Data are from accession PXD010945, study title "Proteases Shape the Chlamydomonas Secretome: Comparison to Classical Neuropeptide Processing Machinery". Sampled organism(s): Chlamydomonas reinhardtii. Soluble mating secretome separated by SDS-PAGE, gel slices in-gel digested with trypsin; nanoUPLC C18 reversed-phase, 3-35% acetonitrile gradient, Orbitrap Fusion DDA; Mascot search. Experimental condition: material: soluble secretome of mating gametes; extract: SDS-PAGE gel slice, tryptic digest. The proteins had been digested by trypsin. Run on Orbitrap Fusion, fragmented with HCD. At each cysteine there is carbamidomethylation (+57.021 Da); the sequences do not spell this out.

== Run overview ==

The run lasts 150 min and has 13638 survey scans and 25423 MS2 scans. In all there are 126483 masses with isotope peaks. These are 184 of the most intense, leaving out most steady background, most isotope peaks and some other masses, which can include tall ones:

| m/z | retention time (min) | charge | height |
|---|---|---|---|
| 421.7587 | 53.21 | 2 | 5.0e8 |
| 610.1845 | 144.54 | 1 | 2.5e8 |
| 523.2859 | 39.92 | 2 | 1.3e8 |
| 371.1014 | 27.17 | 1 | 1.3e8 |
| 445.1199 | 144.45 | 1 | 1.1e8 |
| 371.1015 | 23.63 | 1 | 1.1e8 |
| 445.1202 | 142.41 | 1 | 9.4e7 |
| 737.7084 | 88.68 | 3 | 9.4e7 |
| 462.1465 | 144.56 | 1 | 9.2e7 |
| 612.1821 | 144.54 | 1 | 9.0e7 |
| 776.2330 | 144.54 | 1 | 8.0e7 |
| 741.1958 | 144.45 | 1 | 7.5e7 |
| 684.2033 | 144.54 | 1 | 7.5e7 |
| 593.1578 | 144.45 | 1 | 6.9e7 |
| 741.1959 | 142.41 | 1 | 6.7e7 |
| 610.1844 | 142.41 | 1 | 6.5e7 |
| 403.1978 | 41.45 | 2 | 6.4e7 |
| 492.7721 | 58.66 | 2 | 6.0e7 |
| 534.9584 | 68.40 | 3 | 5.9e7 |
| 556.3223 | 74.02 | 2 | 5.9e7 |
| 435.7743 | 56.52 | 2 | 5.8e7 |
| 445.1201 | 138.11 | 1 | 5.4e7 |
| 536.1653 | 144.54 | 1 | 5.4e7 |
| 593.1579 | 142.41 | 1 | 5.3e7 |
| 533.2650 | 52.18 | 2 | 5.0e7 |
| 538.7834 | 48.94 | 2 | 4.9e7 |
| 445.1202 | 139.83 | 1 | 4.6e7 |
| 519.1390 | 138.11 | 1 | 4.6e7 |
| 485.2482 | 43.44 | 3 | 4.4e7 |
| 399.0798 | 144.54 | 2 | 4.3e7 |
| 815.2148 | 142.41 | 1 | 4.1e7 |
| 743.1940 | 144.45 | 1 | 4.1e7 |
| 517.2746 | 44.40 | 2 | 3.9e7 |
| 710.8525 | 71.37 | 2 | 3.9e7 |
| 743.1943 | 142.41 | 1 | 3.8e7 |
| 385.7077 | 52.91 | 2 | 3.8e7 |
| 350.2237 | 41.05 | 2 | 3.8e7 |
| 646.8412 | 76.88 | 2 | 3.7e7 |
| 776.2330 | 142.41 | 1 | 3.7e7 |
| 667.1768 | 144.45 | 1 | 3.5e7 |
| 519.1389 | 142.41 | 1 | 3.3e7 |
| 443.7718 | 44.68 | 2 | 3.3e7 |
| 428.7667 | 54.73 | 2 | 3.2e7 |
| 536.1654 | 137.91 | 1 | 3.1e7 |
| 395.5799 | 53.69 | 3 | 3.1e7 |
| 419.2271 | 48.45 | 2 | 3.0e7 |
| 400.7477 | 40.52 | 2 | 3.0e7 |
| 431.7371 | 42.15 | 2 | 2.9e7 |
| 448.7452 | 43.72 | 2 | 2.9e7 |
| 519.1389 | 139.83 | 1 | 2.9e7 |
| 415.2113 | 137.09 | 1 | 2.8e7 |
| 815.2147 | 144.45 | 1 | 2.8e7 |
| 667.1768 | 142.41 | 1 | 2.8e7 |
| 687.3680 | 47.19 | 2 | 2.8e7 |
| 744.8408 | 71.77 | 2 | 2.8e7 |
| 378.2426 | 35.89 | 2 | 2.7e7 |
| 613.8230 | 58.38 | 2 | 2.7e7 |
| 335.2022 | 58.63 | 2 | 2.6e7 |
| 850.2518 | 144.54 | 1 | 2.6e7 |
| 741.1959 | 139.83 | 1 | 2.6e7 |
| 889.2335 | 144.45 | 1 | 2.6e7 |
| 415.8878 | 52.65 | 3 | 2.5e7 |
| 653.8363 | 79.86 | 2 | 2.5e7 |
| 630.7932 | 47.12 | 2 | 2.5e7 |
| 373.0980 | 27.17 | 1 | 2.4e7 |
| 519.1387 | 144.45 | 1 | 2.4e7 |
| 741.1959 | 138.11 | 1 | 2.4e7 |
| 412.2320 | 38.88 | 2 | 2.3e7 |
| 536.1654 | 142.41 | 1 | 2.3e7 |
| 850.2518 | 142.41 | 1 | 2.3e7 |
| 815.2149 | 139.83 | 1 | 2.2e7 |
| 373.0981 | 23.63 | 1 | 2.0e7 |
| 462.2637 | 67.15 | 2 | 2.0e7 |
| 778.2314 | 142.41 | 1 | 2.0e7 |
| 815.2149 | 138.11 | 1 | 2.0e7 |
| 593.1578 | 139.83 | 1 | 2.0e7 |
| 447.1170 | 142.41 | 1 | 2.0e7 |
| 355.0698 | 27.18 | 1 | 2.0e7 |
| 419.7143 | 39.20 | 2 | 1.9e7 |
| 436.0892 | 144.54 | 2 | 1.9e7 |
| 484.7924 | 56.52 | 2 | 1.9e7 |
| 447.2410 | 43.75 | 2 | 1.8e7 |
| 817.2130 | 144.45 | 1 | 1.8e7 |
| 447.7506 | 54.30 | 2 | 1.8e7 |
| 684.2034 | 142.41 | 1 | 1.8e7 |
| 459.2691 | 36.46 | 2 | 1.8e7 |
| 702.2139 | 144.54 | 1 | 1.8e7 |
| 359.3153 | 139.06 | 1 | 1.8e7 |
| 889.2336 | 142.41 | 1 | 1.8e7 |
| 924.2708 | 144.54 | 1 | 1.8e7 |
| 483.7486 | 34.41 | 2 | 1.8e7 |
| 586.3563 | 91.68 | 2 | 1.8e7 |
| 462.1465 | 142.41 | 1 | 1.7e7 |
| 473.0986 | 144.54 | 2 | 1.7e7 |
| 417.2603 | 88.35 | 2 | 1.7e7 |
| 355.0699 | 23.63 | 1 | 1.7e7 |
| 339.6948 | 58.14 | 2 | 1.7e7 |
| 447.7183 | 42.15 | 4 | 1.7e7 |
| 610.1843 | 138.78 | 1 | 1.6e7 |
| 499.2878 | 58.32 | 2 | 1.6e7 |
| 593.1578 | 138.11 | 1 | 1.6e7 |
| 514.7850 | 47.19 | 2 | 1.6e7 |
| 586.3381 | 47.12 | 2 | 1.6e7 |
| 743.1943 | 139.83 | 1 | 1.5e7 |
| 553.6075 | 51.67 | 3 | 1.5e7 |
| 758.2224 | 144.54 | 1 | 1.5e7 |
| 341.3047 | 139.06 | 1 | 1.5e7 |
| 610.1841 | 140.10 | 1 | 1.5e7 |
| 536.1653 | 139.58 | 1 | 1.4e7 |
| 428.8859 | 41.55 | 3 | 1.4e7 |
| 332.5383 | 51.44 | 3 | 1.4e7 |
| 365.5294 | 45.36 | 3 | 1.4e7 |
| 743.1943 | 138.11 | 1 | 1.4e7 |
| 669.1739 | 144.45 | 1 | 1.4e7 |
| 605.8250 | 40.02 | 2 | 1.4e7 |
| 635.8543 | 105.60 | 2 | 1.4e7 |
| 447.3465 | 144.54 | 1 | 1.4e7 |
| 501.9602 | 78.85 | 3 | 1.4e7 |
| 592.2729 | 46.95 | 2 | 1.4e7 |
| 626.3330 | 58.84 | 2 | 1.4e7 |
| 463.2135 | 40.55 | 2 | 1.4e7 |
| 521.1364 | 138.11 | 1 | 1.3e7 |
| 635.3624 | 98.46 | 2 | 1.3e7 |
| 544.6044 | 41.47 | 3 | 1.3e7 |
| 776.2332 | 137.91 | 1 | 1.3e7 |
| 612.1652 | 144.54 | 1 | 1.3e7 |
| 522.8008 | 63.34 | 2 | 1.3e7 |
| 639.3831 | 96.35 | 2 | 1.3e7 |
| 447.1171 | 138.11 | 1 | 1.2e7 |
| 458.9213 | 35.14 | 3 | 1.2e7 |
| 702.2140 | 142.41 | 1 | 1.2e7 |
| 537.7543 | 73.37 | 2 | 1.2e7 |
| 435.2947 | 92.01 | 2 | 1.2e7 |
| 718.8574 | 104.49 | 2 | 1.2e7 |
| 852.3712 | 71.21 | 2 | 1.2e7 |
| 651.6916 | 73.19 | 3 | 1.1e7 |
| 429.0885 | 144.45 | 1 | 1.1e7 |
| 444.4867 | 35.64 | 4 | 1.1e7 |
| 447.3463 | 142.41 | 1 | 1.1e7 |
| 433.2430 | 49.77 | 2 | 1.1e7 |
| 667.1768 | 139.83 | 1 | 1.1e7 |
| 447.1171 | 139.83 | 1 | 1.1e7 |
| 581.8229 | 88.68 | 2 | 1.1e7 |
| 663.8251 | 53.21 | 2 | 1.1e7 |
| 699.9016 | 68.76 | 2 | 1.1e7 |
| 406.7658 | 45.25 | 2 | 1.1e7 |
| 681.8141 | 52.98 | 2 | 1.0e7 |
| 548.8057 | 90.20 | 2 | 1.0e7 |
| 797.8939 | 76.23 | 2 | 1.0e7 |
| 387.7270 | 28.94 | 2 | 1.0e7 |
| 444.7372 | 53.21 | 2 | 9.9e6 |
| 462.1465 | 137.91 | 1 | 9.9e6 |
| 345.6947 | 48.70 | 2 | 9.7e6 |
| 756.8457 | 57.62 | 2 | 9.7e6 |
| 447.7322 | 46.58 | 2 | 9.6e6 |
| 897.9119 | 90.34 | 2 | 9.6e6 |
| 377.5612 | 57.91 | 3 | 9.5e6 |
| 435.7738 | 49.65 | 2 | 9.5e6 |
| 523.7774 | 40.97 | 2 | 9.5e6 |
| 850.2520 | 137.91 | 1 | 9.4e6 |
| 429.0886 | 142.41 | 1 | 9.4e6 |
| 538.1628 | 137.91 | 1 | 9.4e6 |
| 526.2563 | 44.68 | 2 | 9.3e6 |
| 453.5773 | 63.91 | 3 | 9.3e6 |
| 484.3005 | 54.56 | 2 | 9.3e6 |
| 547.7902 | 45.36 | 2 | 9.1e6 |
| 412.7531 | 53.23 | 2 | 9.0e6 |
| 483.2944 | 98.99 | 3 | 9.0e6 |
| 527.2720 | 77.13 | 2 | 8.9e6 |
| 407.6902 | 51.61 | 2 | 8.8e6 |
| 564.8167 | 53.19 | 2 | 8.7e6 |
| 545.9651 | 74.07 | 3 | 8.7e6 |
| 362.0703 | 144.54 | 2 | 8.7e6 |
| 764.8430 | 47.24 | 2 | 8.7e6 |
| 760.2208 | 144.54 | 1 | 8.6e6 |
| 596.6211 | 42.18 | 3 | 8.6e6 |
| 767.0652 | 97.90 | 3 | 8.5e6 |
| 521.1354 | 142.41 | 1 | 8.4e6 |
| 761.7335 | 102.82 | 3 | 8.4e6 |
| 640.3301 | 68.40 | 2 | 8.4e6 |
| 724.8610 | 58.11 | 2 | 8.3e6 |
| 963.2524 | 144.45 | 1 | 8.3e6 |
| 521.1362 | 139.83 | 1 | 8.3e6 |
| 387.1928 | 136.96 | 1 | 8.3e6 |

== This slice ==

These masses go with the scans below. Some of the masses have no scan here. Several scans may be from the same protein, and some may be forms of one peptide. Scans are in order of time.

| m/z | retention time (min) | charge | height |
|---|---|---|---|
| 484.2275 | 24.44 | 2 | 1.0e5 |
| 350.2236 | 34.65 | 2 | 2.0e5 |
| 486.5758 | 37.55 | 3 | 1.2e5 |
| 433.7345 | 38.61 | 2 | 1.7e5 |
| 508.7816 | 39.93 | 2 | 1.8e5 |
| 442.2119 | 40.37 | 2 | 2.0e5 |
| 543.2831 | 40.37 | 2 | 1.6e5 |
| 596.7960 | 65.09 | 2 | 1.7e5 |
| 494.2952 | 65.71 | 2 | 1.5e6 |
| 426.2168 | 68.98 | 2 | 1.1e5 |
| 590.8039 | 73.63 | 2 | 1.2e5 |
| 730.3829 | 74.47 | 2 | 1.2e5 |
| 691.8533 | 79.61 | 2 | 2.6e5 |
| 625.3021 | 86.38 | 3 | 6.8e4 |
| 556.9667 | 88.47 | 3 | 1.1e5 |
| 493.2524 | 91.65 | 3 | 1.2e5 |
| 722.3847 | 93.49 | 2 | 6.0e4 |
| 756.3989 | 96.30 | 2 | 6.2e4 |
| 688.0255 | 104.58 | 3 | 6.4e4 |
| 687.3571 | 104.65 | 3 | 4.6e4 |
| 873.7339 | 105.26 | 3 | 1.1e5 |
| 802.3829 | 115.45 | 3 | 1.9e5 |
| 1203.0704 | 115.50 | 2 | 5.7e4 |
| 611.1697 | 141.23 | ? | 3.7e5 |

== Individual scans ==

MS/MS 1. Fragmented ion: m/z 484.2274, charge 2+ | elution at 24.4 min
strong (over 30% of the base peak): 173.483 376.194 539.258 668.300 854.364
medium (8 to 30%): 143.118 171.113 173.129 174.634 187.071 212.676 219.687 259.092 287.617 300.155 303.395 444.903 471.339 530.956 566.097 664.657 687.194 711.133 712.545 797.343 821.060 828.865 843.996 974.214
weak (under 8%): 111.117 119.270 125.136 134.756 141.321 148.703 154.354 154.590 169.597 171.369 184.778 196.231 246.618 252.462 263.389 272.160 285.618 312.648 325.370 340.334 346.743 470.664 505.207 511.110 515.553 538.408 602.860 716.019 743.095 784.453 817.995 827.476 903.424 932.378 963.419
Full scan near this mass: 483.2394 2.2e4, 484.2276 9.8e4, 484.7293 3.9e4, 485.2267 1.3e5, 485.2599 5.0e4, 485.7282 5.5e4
Annotated peaks: a2 = 143.118, b2 = 171.113, a3 = 272.160, b3 = 300.155, y4 = 376.194, y5 = 539.258, y6 = 668.300, y7 = 797.343, y8 = 854.364
Top hit: IGEEYGSGR
Confidence in the match: confident
From: Tryptophan--tRNA ligase, cytoplasmic (CHLRE_12g522350v5, A8J5U1)

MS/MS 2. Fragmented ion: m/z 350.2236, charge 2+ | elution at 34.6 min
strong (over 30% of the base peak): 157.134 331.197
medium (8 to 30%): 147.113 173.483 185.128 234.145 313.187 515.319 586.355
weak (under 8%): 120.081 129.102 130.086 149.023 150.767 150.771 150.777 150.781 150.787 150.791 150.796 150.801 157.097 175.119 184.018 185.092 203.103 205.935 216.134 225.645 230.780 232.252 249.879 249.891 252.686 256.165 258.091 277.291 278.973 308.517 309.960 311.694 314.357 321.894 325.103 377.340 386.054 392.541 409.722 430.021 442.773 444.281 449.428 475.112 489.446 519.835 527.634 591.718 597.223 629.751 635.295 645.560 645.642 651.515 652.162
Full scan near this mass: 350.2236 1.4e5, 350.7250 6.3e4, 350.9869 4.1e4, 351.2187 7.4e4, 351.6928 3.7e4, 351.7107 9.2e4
Annotated peaks: y1-H2O = 129.102, y1-NH3 = 130.086, y1 = 147.113, int PS-CO = 157.097, a2 = 157.134, int PS = 185.092, b2 = 185.128, y2-H2O = 216.134, y2 = 234.145, b3 = 256.165, y3-H2O = 313.187, y3 = 331.197, y4 = 444.281, y5 = 515.319, y6 = 586.355
Top hit: LAAIPSK
Confidence in the match: confident
From: Ornithine aminotransferase (CHLRE_11g474800v5, A8JFR4)

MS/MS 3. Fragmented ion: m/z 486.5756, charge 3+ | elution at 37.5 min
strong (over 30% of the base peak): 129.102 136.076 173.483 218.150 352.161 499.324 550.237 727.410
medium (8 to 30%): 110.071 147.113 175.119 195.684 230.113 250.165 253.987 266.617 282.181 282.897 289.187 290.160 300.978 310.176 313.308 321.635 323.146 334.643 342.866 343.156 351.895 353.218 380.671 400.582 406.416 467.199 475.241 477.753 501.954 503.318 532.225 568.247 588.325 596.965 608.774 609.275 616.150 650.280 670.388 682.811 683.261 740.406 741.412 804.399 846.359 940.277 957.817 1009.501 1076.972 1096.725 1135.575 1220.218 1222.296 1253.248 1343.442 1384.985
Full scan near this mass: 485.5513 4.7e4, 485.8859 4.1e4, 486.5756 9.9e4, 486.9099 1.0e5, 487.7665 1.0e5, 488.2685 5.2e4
Annotated peaks: imm(H) = 110.071, y1-H2O = 129.102, imm(Y) = 136.076, y1 = 147.113, y2 = 218.150, y5(2+) = 250.165, int PLA = 282.181, y3 = 289.187, b3 = 323.146, int PLAA = 353.218, b5 = 467.199, y5 = 499.324, b6-H2O = 550.237, b6 = 568.247, y7 = 670.388, y8 = 727.410, y12 = 1135.575
Top hit: GQHGSTYGGNPLAAK
Confidence in the match: confident
From: Ornithine aminotransferase (CHLRE_11g474800v5, A8JFR4)

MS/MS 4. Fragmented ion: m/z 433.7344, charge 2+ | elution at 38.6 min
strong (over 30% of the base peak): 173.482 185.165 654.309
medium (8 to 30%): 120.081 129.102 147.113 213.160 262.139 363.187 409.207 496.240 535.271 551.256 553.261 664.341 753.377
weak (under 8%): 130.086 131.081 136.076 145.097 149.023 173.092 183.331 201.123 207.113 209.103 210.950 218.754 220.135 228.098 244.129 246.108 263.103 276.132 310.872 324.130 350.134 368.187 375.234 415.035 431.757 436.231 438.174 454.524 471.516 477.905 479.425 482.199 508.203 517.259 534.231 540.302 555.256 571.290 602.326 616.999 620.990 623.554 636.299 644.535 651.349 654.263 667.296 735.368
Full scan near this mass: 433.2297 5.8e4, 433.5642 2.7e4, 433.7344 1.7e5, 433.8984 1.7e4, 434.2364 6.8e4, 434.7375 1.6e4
Annotated peaks: imm(F) = 120.081, y1-H2O = 129.102, y1-NH3 = 130.086, y1 = 147.113, a2 = 185.165, int VT = 201.123, b2 = 213.160, int TGS-H2O = 228.098, y2-H2O = 244.129, int TGS = 246.108, y2 = 262.139, int FD = 263.103, int SFD = 350.134, y7-H2O(2+) = 368.187, y3 = 409.207, y4 = 496.240, y5 = 553.261, y6-H2O = 636.299, y6 = 654.309, y7-H2O = 735.368, y7 = 753.377
Top hit: IVTGSFDK
Confidence in the match: confident
From: Dynein assembly factor with WD repeat domains 1 (DAW1, Q3Y8L7)

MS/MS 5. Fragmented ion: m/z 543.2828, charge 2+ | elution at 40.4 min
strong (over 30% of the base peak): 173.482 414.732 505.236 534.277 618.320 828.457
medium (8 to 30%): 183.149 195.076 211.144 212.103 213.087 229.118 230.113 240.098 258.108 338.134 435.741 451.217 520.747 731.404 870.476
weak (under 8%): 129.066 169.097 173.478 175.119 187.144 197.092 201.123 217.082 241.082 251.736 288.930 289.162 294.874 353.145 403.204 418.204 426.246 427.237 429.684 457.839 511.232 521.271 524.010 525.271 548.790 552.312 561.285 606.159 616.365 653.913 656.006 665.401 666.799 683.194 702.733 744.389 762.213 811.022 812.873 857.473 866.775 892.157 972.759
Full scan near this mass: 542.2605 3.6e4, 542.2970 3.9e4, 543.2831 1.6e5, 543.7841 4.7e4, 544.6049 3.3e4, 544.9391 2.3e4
Annotated peaks: y1 = 175.119, int PL-CO = 183.149, int IS = 201.123, int PL = 211.144, int SE = 217.082, a2 = 230.113, b2-H2O = 240.098, b2-NH3 = 241.082, b2 = 258.108, y2 = 289.162, b3-NH3 = 338.134, y7(2+) = 414.732, y3 = 418.204, b4-NH3 = 451.217, y4 = 505.236, parent-H2O(2+) = 534.277, y5 = 618.320, y6 = 731.404, y7 = 828.457
Top hit: QEPLISENR
Confidence in the match: confident
From: Dynein assembly factor with WD repeat domains 1 (DAW1, Q3Y8L7)

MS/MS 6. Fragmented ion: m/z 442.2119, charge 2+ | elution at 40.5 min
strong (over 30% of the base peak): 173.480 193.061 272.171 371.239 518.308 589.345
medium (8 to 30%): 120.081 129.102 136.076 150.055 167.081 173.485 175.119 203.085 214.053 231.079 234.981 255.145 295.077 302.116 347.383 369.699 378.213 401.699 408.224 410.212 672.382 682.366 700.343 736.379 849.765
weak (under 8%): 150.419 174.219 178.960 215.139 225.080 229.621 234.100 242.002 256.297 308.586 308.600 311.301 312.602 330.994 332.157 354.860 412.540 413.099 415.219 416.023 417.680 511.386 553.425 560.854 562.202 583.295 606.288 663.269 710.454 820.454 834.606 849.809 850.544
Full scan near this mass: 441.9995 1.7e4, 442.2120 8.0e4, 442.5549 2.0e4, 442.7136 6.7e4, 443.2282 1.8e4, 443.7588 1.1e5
Annotated peaks: imm(F) = 120.081, y1 = 175.119, b2-CH4SO = 231.079, y2-NH3 = 255.145, y2 = 272.171, b2 = 295.077, b3-CH4SO = 302.116, y3 = 371.239, parent-CH4SO(2+) = 410.212, y4 = 518.308, y5 = 589.345, y6-CH4SO = 672.382, y6 = 736.379
Top hit: M[Oxidation]M[Oxidation]AFVPR
Confidence in the match: confident
From: NAD(P)-binding domain-containing protein (CHLRE_06g300700v5, A0A2K3DR14)

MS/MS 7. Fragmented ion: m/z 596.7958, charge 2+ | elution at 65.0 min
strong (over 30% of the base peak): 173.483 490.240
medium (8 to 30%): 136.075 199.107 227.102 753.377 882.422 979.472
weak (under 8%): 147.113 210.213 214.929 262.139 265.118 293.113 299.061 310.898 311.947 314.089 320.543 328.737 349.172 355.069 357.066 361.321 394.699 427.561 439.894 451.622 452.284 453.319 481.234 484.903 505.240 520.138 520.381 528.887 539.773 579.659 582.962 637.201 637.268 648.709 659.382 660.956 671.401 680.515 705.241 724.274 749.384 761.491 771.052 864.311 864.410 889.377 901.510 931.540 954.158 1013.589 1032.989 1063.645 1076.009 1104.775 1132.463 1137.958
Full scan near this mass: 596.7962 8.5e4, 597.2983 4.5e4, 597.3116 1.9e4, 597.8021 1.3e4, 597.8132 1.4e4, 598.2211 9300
Annotated peaks: y1 = 147.113, y2 = 262.139, y3 = 349.172, y9-H2O(2+) = 481.234, y9(2+) = 490.240, y10(2+) = 539.773, y7 = 753.377, y8-H2O = 864.410, y8 = 882.422, y9 = 979.472
Top hit: GGVPEGSFLSDK
Confidence in the match: confident
From: Ornithine aminotransferase (CHLRE_11g474800v5, A8JFR4)

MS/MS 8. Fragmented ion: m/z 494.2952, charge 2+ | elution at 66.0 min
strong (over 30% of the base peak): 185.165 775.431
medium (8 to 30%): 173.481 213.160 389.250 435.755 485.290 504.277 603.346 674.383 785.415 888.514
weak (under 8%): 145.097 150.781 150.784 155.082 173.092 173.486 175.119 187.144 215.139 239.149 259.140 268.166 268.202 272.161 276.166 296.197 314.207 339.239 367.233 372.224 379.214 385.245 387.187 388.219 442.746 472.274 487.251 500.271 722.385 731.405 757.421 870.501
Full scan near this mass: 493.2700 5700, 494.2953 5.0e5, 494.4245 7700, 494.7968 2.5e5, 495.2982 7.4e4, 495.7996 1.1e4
Annotated peaks: int TA-CO = 145.097, int TA-H2O = 155.082, int TA = 173.092, y1 = 175.119, a2 = 185.165, int LT-CO = 187.144, b2 = 213.160, int LT = 215.139, y2-NH3 = 259.140, int TAV = 272.161, y2 = 276.166, b3-H2O = 296.197, b3 = 314.207, b4-H2O = 367.233, y3-NH3 = 372.224, y7-H2O(2+) = 379.214, b4 = 385.245, int TAVD = 387.187, y7(2+) = 388.219, y3 = 389.250, y8-H2O(2+) = 435.755, parent-H2O(2+) = 485.290, y4-NH3 = 487.251, y4 = 504.277, y5 = 603.346, y6 = 674.383, y7-H2O = 757.421, y7 = 775.431, y8-H2O = 870.501, y8 = 888.514
Top hit: VLTAVDLTR
Confidence in the match: confident
From: NAD(P)-binding domain-containing protein (CHLRE_06g300700v5, A0A2K3DR14)

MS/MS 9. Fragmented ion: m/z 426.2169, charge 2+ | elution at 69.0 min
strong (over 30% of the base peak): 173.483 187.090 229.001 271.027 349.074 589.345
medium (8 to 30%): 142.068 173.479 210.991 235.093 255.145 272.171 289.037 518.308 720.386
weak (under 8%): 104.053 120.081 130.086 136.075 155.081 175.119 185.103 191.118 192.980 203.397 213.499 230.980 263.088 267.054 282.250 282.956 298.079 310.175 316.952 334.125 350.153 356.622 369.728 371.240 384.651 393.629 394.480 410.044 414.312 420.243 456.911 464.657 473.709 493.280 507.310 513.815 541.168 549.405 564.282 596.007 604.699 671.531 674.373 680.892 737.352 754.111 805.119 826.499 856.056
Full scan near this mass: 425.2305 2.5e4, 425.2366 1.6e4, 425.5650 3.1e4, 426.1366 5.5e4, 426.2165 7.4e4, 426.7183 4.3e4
Against scan 6, the neutral mass is about 31.99 Da lighter. Shared peaks include that scan's y1, y2, y3, y4 and y5. Moved by the same mass: scan 6's b2 to 263.088.
Annotated peaks: imm(M) = 104.053, imm(F) = 120.081, y1 = 175.119, a2 = 235.093, y2-NH3 = 255.145, b2 = 263.088, y2 = 272.171, b3 = 334.125, int MAF = 350.153, y3 = 371.240, y4 = 518.308, y5 = 589.345, y6 = 720.386
Top hit: MMAFVPR
Confidence in the match: confident
From: NAD(P)-binding domain-containing protein (CHLRE_06g300700v5, A0A2K3DR14)

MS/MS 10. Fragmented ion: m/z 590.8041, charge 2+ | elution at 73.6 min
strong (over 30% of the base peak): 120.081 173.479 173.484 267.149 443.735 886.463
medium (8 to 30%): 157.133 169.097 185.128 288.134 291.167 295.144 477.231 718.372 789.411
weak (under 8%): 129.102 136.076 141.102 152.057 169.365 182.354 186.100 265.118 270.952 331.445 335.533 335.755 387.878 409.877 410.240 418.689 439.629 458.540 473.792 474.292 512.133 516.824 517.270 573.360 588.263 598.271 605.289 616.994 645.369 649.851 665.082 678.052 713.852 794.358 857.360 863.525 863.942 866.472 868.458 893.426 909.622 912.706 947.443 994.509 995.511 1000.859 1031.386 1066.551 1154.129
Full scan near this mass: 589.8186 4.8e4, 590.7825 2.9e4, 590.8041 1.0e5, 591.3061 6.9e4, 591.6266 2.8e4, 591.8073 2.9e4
Annotated peaks: imm(F) = 120.081, y1-H2O = 129.102, int PA-CO = 141.102, int AL-CO = 157.133, int PA = 169.097, int AL = 185.128, a2 = 267.149, y3 = 291.167, b2 = 295.144, int PALQ = 410.240, y9(2+) = 443.735, y5 = 477.231, y10(2+) = 517.270, y6-NH3 = 588.263, y6 = 605.289, y7 = 718.372, y8 = 789.411, y9-H2O = 868.458, y9 = 886.463
Top hit: FFPALQGESGK
Confidence in the match: confident
From: Tryptophan--tRNA ligase, cytoplasmic (CHLRE_12g522350v5, A8J5U1)

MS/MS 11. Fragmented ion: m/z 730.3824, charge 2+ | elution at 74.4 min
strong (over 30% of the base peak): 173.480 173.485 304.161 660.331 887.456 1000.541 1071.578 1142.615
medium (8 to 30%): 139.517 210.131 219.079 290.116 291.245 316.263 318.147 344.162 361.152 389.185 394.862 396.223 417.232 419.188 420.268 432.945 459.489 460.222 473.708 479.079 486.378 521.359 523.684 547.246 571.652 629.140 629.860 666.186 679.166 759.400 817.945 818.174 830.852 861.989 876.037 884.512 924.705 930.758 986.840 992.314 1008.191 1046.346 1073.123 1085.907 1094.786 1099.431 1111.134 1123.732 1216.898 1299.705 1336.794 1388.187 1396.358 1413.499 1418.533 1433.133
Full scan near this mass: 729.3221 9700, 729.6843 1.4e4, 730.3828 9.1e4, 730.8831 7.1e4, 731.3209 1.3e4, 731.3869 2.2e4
Annotated peaks: int AM[Oxidation]A = 290.116, y2 = 304.161, b3 = 318.147, int AM[Oxidation]AA = 361.152, b4 = 389.185, b5-CH4SO = 396.223, y3 = 419.188, b5 = 460.222, y4 = 547.246, y5 = 660.331, y6 = 759.400, y7 = 887.456, y8 = 1000.541, y9 = 1071.578, y10 = 1142.615
Top hit: VAM[Oxidation]AALQVLQDER
Confidence in the match: confident
From: Ornithine aminotransferase (CHLRE_11g474800v5, A8JFR4)

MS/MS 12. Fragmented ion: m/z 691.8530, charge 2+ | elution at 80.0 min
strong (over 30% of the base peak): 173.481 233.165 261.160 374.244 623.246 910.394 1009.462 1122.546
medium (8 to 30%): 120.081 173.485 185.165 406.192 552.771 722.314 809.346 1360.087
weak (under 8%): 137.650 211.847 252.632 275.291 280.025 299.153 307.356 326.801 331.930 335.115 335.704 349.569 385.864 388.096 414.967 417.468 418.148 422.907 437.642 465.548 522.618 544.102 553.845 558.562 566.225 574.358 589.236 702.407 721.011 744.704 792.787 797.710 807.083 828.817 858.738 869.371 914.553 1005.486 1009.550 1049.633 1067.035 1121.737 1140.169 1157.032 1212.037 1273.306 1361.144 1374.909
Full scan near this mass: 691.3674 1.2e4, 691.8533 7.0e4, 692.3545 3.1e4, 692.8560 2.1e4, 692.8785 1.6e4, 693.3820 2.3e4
Annotated peaks: imm(F) = 120.081, a2 = 233.165, b2 = 261.160, b3 = 374.244, y4 = 406.192, y11-H2O(2+) = 552.771, y5 = 566.225, b5 = 574.358, y6 = 623.246, y7 = 722.314, y8 = 809.346, y9 = 910.394, y10 = 1009.462, y11 = 1122.546
Top hit: FILVTSVGCGDSK
Confidence in the match: confident
From: NAD(P)-binding domain-containing protein (CHLRE_06g300700v5, A0A2K3DR14)

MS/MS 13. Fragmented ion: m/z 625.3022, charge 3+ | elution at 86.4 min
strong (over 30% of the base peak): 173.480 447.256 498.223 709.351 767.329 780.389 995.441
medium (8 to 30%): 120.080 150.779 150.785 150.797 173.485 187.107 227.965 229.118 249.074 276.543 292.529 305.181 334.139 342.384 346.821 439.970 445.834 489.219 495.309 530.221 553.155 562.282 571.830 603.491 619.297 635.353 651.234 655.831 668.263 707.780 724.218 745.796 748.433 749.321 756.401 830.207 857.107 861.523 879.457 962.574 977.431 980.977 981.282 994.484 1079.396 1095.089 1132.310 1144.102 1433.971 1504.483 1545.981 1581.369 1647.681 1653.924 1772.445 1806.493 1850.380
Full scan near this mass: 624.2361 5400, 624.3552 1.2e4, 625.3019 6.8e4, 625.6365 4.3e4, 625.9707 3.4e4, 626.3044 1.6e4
Annotated peaks: imm(F) = 120.080, int EV = 229.118, y3 = 305.181, int AFD = 334.139, y5 = 447.256, b9-H2O(2+) = 489.219, b9(2+) = 498.223, y6 = 562.282, parent-H2O(3+) = 619.297, b6-NH3 = 651.234, b6 = 668.263, y7 = 709.351, b7-H2O = 749.321, b7 = 767.329, y8 = 780.389, y9 = 879.457, b9-H2O = 977.431, y10 = 994.484, b9 = 995.441
Top hit: QGHTDEVLDVAFDAAGTK
Confidence in the match: confident
From: Dynein assembly factor with WD repeat domains 1 (DAW1, Q3Y8L7)

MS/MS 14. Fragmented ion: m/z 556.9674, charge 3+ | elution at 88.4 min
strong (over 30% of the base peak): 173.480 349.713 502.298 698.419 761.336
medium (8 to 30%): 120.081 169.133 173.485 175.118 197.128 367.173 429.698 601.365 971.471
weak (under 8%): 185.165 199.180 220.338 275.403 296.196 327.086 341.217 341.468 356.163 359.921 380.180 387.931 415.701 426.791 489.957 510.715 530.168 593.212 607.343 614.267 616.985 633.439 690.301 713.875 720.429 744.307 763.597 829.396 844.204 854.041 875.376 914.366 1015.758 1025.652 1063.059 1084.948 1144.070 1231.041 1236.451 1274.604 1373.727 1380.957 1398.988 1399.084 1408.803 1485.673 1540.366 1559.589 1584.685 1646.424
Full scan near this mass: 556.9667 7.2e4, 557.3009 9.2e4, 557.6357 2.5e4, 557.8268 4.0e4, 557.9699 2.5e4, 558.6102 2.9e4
Annotated peaks: imm(F) = 120.081, int PV-CO = 169.133, y1 = 175.118, int PV = 197.128, int PVV = 296.196, y6(2+) = 349.713, b8(2+) = 429.698, y4 = 502.298, y5 = 601.365, b6 = 690.301, y6 = 698.419, b7-NH3 = 744.307, b7 = 761.336, b9 = 971.471
Top hit: FGAHNYAPIPVVLDR
Confidence in the match: confident
From: Ornithine aminotransferase (CHLRE_11g474800v5, A8JFR4)

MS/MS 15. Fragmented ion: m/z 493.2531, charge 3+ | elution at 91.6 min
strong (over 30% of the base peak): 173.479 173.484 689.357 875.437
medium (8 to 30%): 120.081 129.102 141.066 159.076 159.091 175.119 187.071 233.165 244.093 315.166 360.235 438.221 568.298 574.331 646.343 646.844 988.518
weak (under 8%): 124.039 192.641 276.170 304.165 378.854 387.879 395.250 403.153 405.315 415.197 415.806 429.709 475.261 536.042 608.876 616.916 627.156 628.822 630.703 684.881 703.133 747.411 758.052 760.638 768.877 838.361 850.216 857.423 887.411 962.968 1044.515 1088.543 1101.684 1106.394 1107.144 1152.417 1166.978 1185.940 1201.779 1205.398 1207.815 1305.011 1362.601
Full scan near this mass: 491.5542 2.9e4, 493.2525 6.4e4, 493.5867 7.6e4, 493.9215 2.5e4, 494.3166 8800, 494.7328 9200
Annotated peaks: imm(F) = 120.081, a2 = 159.076, imm(W) = 159.091, y1 = 175.119, b2 = 187.071, b3 = 244.093, int GVF = 304.165, y3 = 360.235, int LWD = 415.197, y7-NH3(2+) = 429.709, y7(2+) = 438.221, y4 = 475.261, y9(2+) = 568.298, y5 = 574.331, y11(2+) = 646.343, y11(2+) iso1 = 646.844, y6 = 689.357, y7-H2O = 857.423, y7 = 875.437, y8 = 988.518
Top hit: GEGVFLWDVDGKR
Confidence in the match: confident
From: Ornithine aminotransferase (CHLRE_11g474800v5, A8JFR4)

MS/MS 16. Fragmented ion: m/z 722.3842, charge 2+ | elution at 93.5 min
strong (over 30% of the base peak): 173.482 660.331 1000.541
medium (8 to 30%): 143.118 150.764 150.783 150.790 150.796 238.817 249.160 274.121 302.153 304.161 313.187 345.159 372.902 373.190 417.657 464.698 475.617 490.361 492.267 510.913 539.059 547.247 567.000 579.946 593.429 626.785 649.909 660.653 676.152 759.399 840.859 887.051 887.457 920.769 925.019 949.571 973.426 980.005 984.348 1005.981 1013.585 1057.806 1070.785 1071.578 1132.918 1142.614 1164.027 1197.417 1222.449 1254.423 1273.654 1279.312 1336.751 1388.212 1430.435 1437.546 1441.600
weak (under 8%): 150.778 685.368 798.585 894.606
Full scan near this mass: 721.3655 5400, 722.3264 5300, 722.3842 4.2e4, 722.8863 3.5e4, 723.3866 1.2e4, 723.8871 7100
Against scan 11, this peptide measures about 16.00 Da lighter. Recurring here: scan 11's y2, y4, y5, y6, y7, y8, y9 and y10. Shifted by that mass: scan 11's b3 to 302.153, b4 to 373.190.
Annotated peaks: a2 = 143.118, int AMA = 274.121, b3 = 302.153, y2 = 304.161, int ALQ = 313.187, int AMAA = 345.159, b4 = 373.190, y4 = 547.247, y5 = 660.331, b7 = 685.368, y6 = 759.399, y7 = 887.457, y8 = 1000.541, y9 = 1071.578, y10 = 1142.614, y11 = 1273.654
Top hit: VAMAALQVLQDER
Confidence in the match: confident
From: Ornithine aminotransferase (CHLRE_11g474800v5, A8JFR4)

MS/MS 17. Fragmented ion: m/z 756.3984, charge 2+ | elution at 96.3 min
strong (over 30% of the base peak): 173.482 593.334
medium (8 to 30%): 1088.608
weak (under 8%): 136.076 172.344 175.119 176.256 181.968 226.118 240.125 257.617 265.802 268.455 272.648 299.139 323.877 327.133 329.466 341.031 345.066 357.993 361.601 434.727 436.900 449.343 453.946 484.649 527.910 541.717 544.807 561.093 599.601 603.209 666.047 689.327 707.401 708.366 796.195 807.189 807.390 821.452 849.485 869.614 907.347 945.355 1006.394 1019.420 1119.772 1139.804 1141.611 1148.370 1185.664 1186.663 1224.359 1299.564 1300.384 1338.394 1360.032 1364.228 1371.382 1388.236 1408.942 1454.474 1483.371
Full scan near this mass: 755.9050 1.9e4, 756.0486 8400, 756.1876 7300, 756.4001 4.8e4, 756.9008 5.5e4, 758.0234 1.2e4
Annotated peaks: imm(Y) = 136.076, y1 = 175.119, a2 = 299.139, b2 = 327.133, y9(2+) = 544.807, y10(2+) = 593.334, y5 = 708.366, y6 = 821.452, y9 = 1088.608, y10 = 1185.664
Top hit: YYPPGIILQYER
Confidence in the match: fairly confident
From: Dynein assembly factor with WD repeat domains 1 (DAW1, Q3Y8L7)

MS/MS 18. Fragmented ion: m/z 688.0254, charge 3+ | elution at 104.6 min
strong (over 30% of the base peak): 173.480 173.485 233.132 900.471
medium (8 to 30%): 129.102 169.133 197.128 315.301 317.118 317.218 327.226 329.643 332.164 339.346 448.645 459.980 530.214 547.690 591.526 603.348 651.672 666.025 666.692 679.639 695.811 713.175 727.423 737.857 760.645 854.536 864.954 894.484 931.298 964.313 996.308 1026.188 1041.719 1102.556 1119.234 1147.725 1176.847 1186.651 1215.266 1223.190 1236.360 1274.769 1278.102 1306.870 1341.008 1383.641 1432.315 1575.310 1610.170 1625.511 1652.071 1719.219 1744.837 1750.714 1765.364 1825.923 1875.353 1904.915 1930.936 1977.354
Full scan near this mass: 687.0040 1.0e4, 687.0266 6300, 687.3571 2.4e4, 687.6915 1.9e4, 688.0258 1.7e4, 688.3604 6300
Annotated peaks: y1-H2O = 129.102, b2-CH4SO = 197.128, a2 = 233.132, y3 = 317.218, b3 = 332.164, parent-CH4SO(3+) = 666.025, y13(2+) = 727.423, y8 = 854.536, y15(2+) = 864.954, y16(2+) = 900.471
Top hit: M[Oxidation]LACDWEGVKPDILVLGK isolated at M+2
Confidence in the match: fairly confident
From: Ornithine aminotransferase (CHLRE_11g474800v5, A8JFR4)

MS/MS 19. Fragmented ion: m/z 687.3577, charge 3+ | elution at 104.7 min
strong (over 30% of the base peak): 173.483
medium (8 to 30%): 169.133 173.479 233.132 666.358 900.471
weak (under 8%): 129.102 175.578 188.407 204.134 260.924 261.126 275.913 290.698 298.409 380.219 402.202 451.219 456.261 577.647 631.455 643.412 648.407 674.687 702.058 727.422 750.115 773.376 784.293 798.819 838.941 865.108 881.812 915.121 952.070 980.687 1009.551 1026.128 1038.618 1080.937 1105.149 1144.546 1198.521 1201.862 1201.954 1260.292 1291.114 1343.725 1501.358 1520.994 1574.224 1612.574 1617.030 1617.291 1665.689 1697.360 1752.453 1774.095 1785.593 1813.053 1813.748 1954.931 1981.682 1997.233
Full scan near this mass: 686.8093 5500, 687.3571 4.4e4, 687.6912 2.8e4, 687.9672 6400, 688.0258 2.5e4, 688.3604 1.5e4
Annotated peaks: y1-H2O = 129.102, y2 = 204.134, a2 = 233.132, b2 = 261.126, y13(2+) = 727.422, y16(2+) = 900.471
Top hit: M[Oxidation]LACDWEGVKPDILVLGK
Confidence in the match: tentative
From: Ornithine aminotransferase (CHLRE_11g474800v5, A8JFR4), if the peptide is right

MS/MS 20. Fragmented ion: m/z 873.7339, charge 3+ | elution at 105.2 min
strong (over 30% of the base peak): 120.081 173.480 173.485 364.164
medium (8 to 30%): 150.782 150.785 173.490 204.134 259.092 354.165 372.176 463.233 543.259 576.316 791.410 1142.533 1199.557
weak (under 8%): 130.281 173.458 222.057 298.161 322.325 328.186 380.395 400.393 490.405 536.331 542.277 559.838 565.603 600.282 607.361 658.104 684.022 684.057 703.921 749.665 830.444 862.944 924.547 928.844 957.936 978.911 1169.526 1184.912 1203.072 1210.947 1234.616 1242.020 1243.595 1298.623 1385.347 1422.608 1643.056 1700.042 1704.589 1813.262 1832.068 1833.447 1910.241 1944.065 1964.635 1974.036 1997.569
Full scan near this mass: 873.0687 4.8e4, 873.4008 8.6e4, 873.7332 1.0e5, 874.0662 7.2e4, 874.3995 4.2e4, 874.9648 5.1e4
Annotated peaks: none
Top hit: not identified
Seems to contain ions of: EELVDTNGAGDAFVGGFM[Oxidation]SQLVCGK/3 at m/z 873.07, with y2 = 204.134, b2 = 259.092, y3 = 364.164, b3 = 372.176, y4 = 463.233, y5 = 576.316, y7 = 791.410, y10 = 1142.533, y11 = 1199.557, y12 = 1298.623

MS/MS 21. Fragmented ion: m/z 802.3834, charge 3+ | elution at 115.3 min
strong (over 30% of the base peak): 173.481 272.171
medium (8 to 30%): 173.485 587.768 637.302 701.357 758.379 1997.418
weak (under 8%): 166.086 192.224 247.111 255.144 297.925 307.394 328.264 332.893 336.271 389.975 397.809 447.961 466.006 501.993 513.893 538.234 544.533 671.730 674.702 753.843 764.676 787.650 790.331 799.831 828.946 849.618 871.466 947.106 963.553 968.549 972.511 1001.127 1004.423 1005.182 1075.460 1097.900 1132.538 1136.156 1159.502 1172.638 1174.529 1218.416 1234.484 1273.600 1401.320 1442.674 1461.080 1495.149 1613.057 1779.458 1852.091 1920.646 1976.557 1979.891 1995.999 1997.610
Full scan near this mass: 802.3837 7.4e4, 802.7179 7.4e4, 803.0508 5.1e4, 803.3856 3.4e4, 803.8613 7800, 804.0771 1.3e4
Annotated peaks: b2 = 247.111, y2-NH3 = 255.144, y2 = 272.171, y7 = 701.357, y8 = 758.379, b7 = 790.331, y9 = 871.466, y10 = 972.511, b9 = 1004.423, b10 = 1075.460, y11 = 1132.538, b11 = 1174.529, b12 = 1273.600
Top hit: VM[Oxidation]DGIEEVDAVVCTLGGSVADPR
Confidence in the match: confident
From: NAD(P)-binding domain-containing protein (CHLRE_06g300700v5, A0A2K3DR14)

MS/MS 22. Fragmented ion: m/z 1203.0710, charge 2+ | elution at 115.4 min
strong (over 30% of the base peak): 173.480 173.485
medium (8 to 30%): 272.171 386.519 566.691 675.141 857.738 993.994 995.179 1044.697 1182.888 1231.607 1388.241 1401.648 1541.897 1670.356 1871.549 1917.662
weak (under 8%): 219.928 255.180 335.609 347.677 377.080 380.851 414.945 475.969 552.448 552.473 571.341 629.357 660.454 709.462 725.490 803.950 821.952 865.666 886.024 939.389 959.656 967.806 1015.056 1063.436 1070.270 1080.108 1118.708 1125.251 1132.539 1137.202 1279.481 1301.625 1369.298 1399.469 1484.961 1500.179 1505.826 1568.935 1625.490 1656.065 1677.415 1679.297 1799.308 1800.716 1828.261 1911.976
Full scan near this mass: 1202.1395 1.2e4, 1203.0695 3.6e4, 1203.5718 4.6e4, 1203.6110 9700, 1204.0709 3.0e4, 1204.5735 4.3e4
Annotated peaks: y2 = 272.171, y19(2+) = 993.994, y11 = 1132.539, y12 = 1231.607
Top hit: VM[Oxidation]DGIEEVDAVVCTLGGSVADPR
Confidence in the match: tentative
From: NAD(P)-binding domain-containing protein (CHLRE_06g300700v5, A0A2K3DR14), if the peptide is right

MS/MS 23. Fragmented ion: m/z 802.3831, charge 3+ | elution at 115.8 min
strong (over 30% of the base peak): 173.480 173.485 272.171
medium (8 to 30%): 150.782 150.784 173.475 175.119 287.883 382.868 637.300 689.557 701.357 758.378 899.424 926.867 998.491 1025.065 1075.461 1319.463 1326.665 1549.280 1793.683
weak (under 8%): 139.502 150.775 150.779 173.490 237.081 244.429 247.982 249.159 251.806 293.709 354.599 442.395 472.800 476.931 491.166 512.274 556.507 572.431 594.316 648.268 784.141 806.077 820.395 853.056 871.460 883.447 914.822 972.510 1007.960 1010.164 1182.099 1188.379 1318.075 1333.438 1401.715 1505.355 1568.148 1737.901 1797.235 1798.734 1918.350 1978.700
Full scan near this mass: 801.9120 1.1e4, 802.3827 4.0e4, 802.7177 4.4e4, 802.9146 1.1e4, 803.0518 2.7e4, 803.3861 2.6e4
Same precursor as scan 21. Shared peaks include scan 21's b10, y2, y7, y8, y9 and y10.
Annotated peaks: y1 = 175.119, y2 = 272.171, y7 = 701.357, y8 = 758.378, y9 = 871.460, y10 = 972.510, b10 = 1075.461, y14 = 1401.715
Top hit: VM[Oxidation]DGIEEVDAVVCTLGGSVADPR
Confidence in the match: fairly confident
From: NAD(P)-binding domain-containing protein (CHLRE_06g300700v5, A0A2K3DR14)

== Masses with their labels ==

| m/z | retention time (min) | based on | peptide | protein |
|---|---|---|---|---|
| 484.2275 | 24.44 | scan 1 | IGEEYGSGR | Tryptophan--tRNA ligase, cytoplasmic (A8J5U1) |
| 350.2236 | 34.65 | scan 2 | LAAIPSK | Ornithine aminotransferase (A8JFR4) |
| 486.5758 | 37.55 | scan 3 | GQHGSTYGGNPLAAK | Ornithine aminotransferase (A8JFR4) |
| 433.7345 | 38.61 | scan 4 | IVTGSFDK | DAW1 |
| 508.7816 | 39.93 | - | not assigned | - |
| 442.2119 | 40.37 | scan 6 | M[Oxidation]M[Oxidation]AFVPR | NAD(P)-binding domain-containing protein (A0A2K3DR14) |
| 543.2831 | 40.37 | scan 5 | QEPLISENR | DAW1 |
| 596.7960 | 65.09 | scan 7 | GGVPEGSFLSDK | Ornithine aminotransferase (A8JFR4) |
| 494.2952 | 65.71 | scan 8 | VLTAVDLTR | NAD(P)-binding domain-containing protein (A0A2K3DR14) |
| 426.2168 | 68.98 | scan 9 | MMAFVPR | NAD(P)-binding domain-containing protein (A0A2K3DR14) |
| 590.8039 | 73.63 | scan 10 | FFPALQGESGK | Tryptophan--tRNA ligase, cytoplasmic (A8J5U1) |
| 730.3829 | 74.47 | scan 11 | VAM[Oxidation]AALQVLQDER | Ornithine aminotransferase (A8JFR4) |
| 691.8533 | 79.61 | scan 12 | FILVTSVGCGDSK | NAD(P)-binding domain-containing protein (A0A2K3DR14) |
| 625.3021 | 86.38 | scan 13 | QGHTDEVLDVAFDAAGTK | DAW1 |
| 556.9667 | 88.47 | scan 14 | FGAHNYAPIPVVLDR | Ornithine aminotransferase (A8JFR4) |
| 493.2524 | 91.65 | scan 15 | GEGVFLWDVDGKR | Ornithine aminotransferase (A8JFR4) |
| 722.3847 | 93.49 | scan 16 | VAMAALQVLQDER | Ornithine aminotransferase (A8JFR4) |
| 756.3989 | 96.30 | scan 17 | YYPPGIILQYER | DAW1 |
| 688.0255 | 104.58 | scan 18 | M[Oxidation]LACDWEGVKPDILVLGK isolated at M+2 | Ornithine aminotransferase (A8JFR4) |
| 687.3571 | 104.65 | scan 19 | M[Oxidation]LACDWEGVKPDILVLGK (uncertain) | Ornithine aminotransferase (A8JFR4), if the peptide is right |
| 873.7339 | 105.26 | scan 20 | not assigned | - |
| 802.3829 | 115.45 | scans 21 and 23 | VM[Oxidation]DGIEEVDAVVCTLGGSVADPR | NAD(P)-binding domain-containing protein (A0A2K3DR14) |
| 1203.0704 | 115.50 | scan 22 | VM[Oxidation]DGIEEVDAVVCTLGGSVADPR (uncertain) | NAD(P)-binding domain-containing protein (A0A2K3DR14), if the peptide is right |
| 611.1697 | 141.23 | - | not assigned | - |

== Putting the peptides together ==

- Scans 1 and 10: 2 peptides of Tryptophan--tRNA ligase, cytoplasmic (CHLRE_12g522350v5, A8J5U1). These scans cover residues 273-283 and 350-358 of its 403 residues.
- Scans 2, 3, 7, 11, 14, 15, 16 and 18: 7 peptides of Ornithine aminotransferase (CHLRE_11g474800v5, A8JFR4). These scans cover residues 32-43, 54-81, 280-297, 322-349 and 365-371 of its 446 residues. Scan 19 may belong here too.
- Scans 4, 5, 13 and 17: 4 peptides of Dynein assembly factor with WD repeat domains 1 (DAW1, Q3Y8L7). These scans cover residues 12-23, 53-61, 152-159 and 302-319 of its 446 residues.
- Scans 6, 8, 9, 12, 21 and 23: 4 peptides of NAD(P)-binding domain-containing protein (CHLRE_06g300700v5, A0A2K3DR14). These scans cover residues 91-97, 109-131, 152-164 and 251-259 of its 271 residues. Scan 22 may belong here too.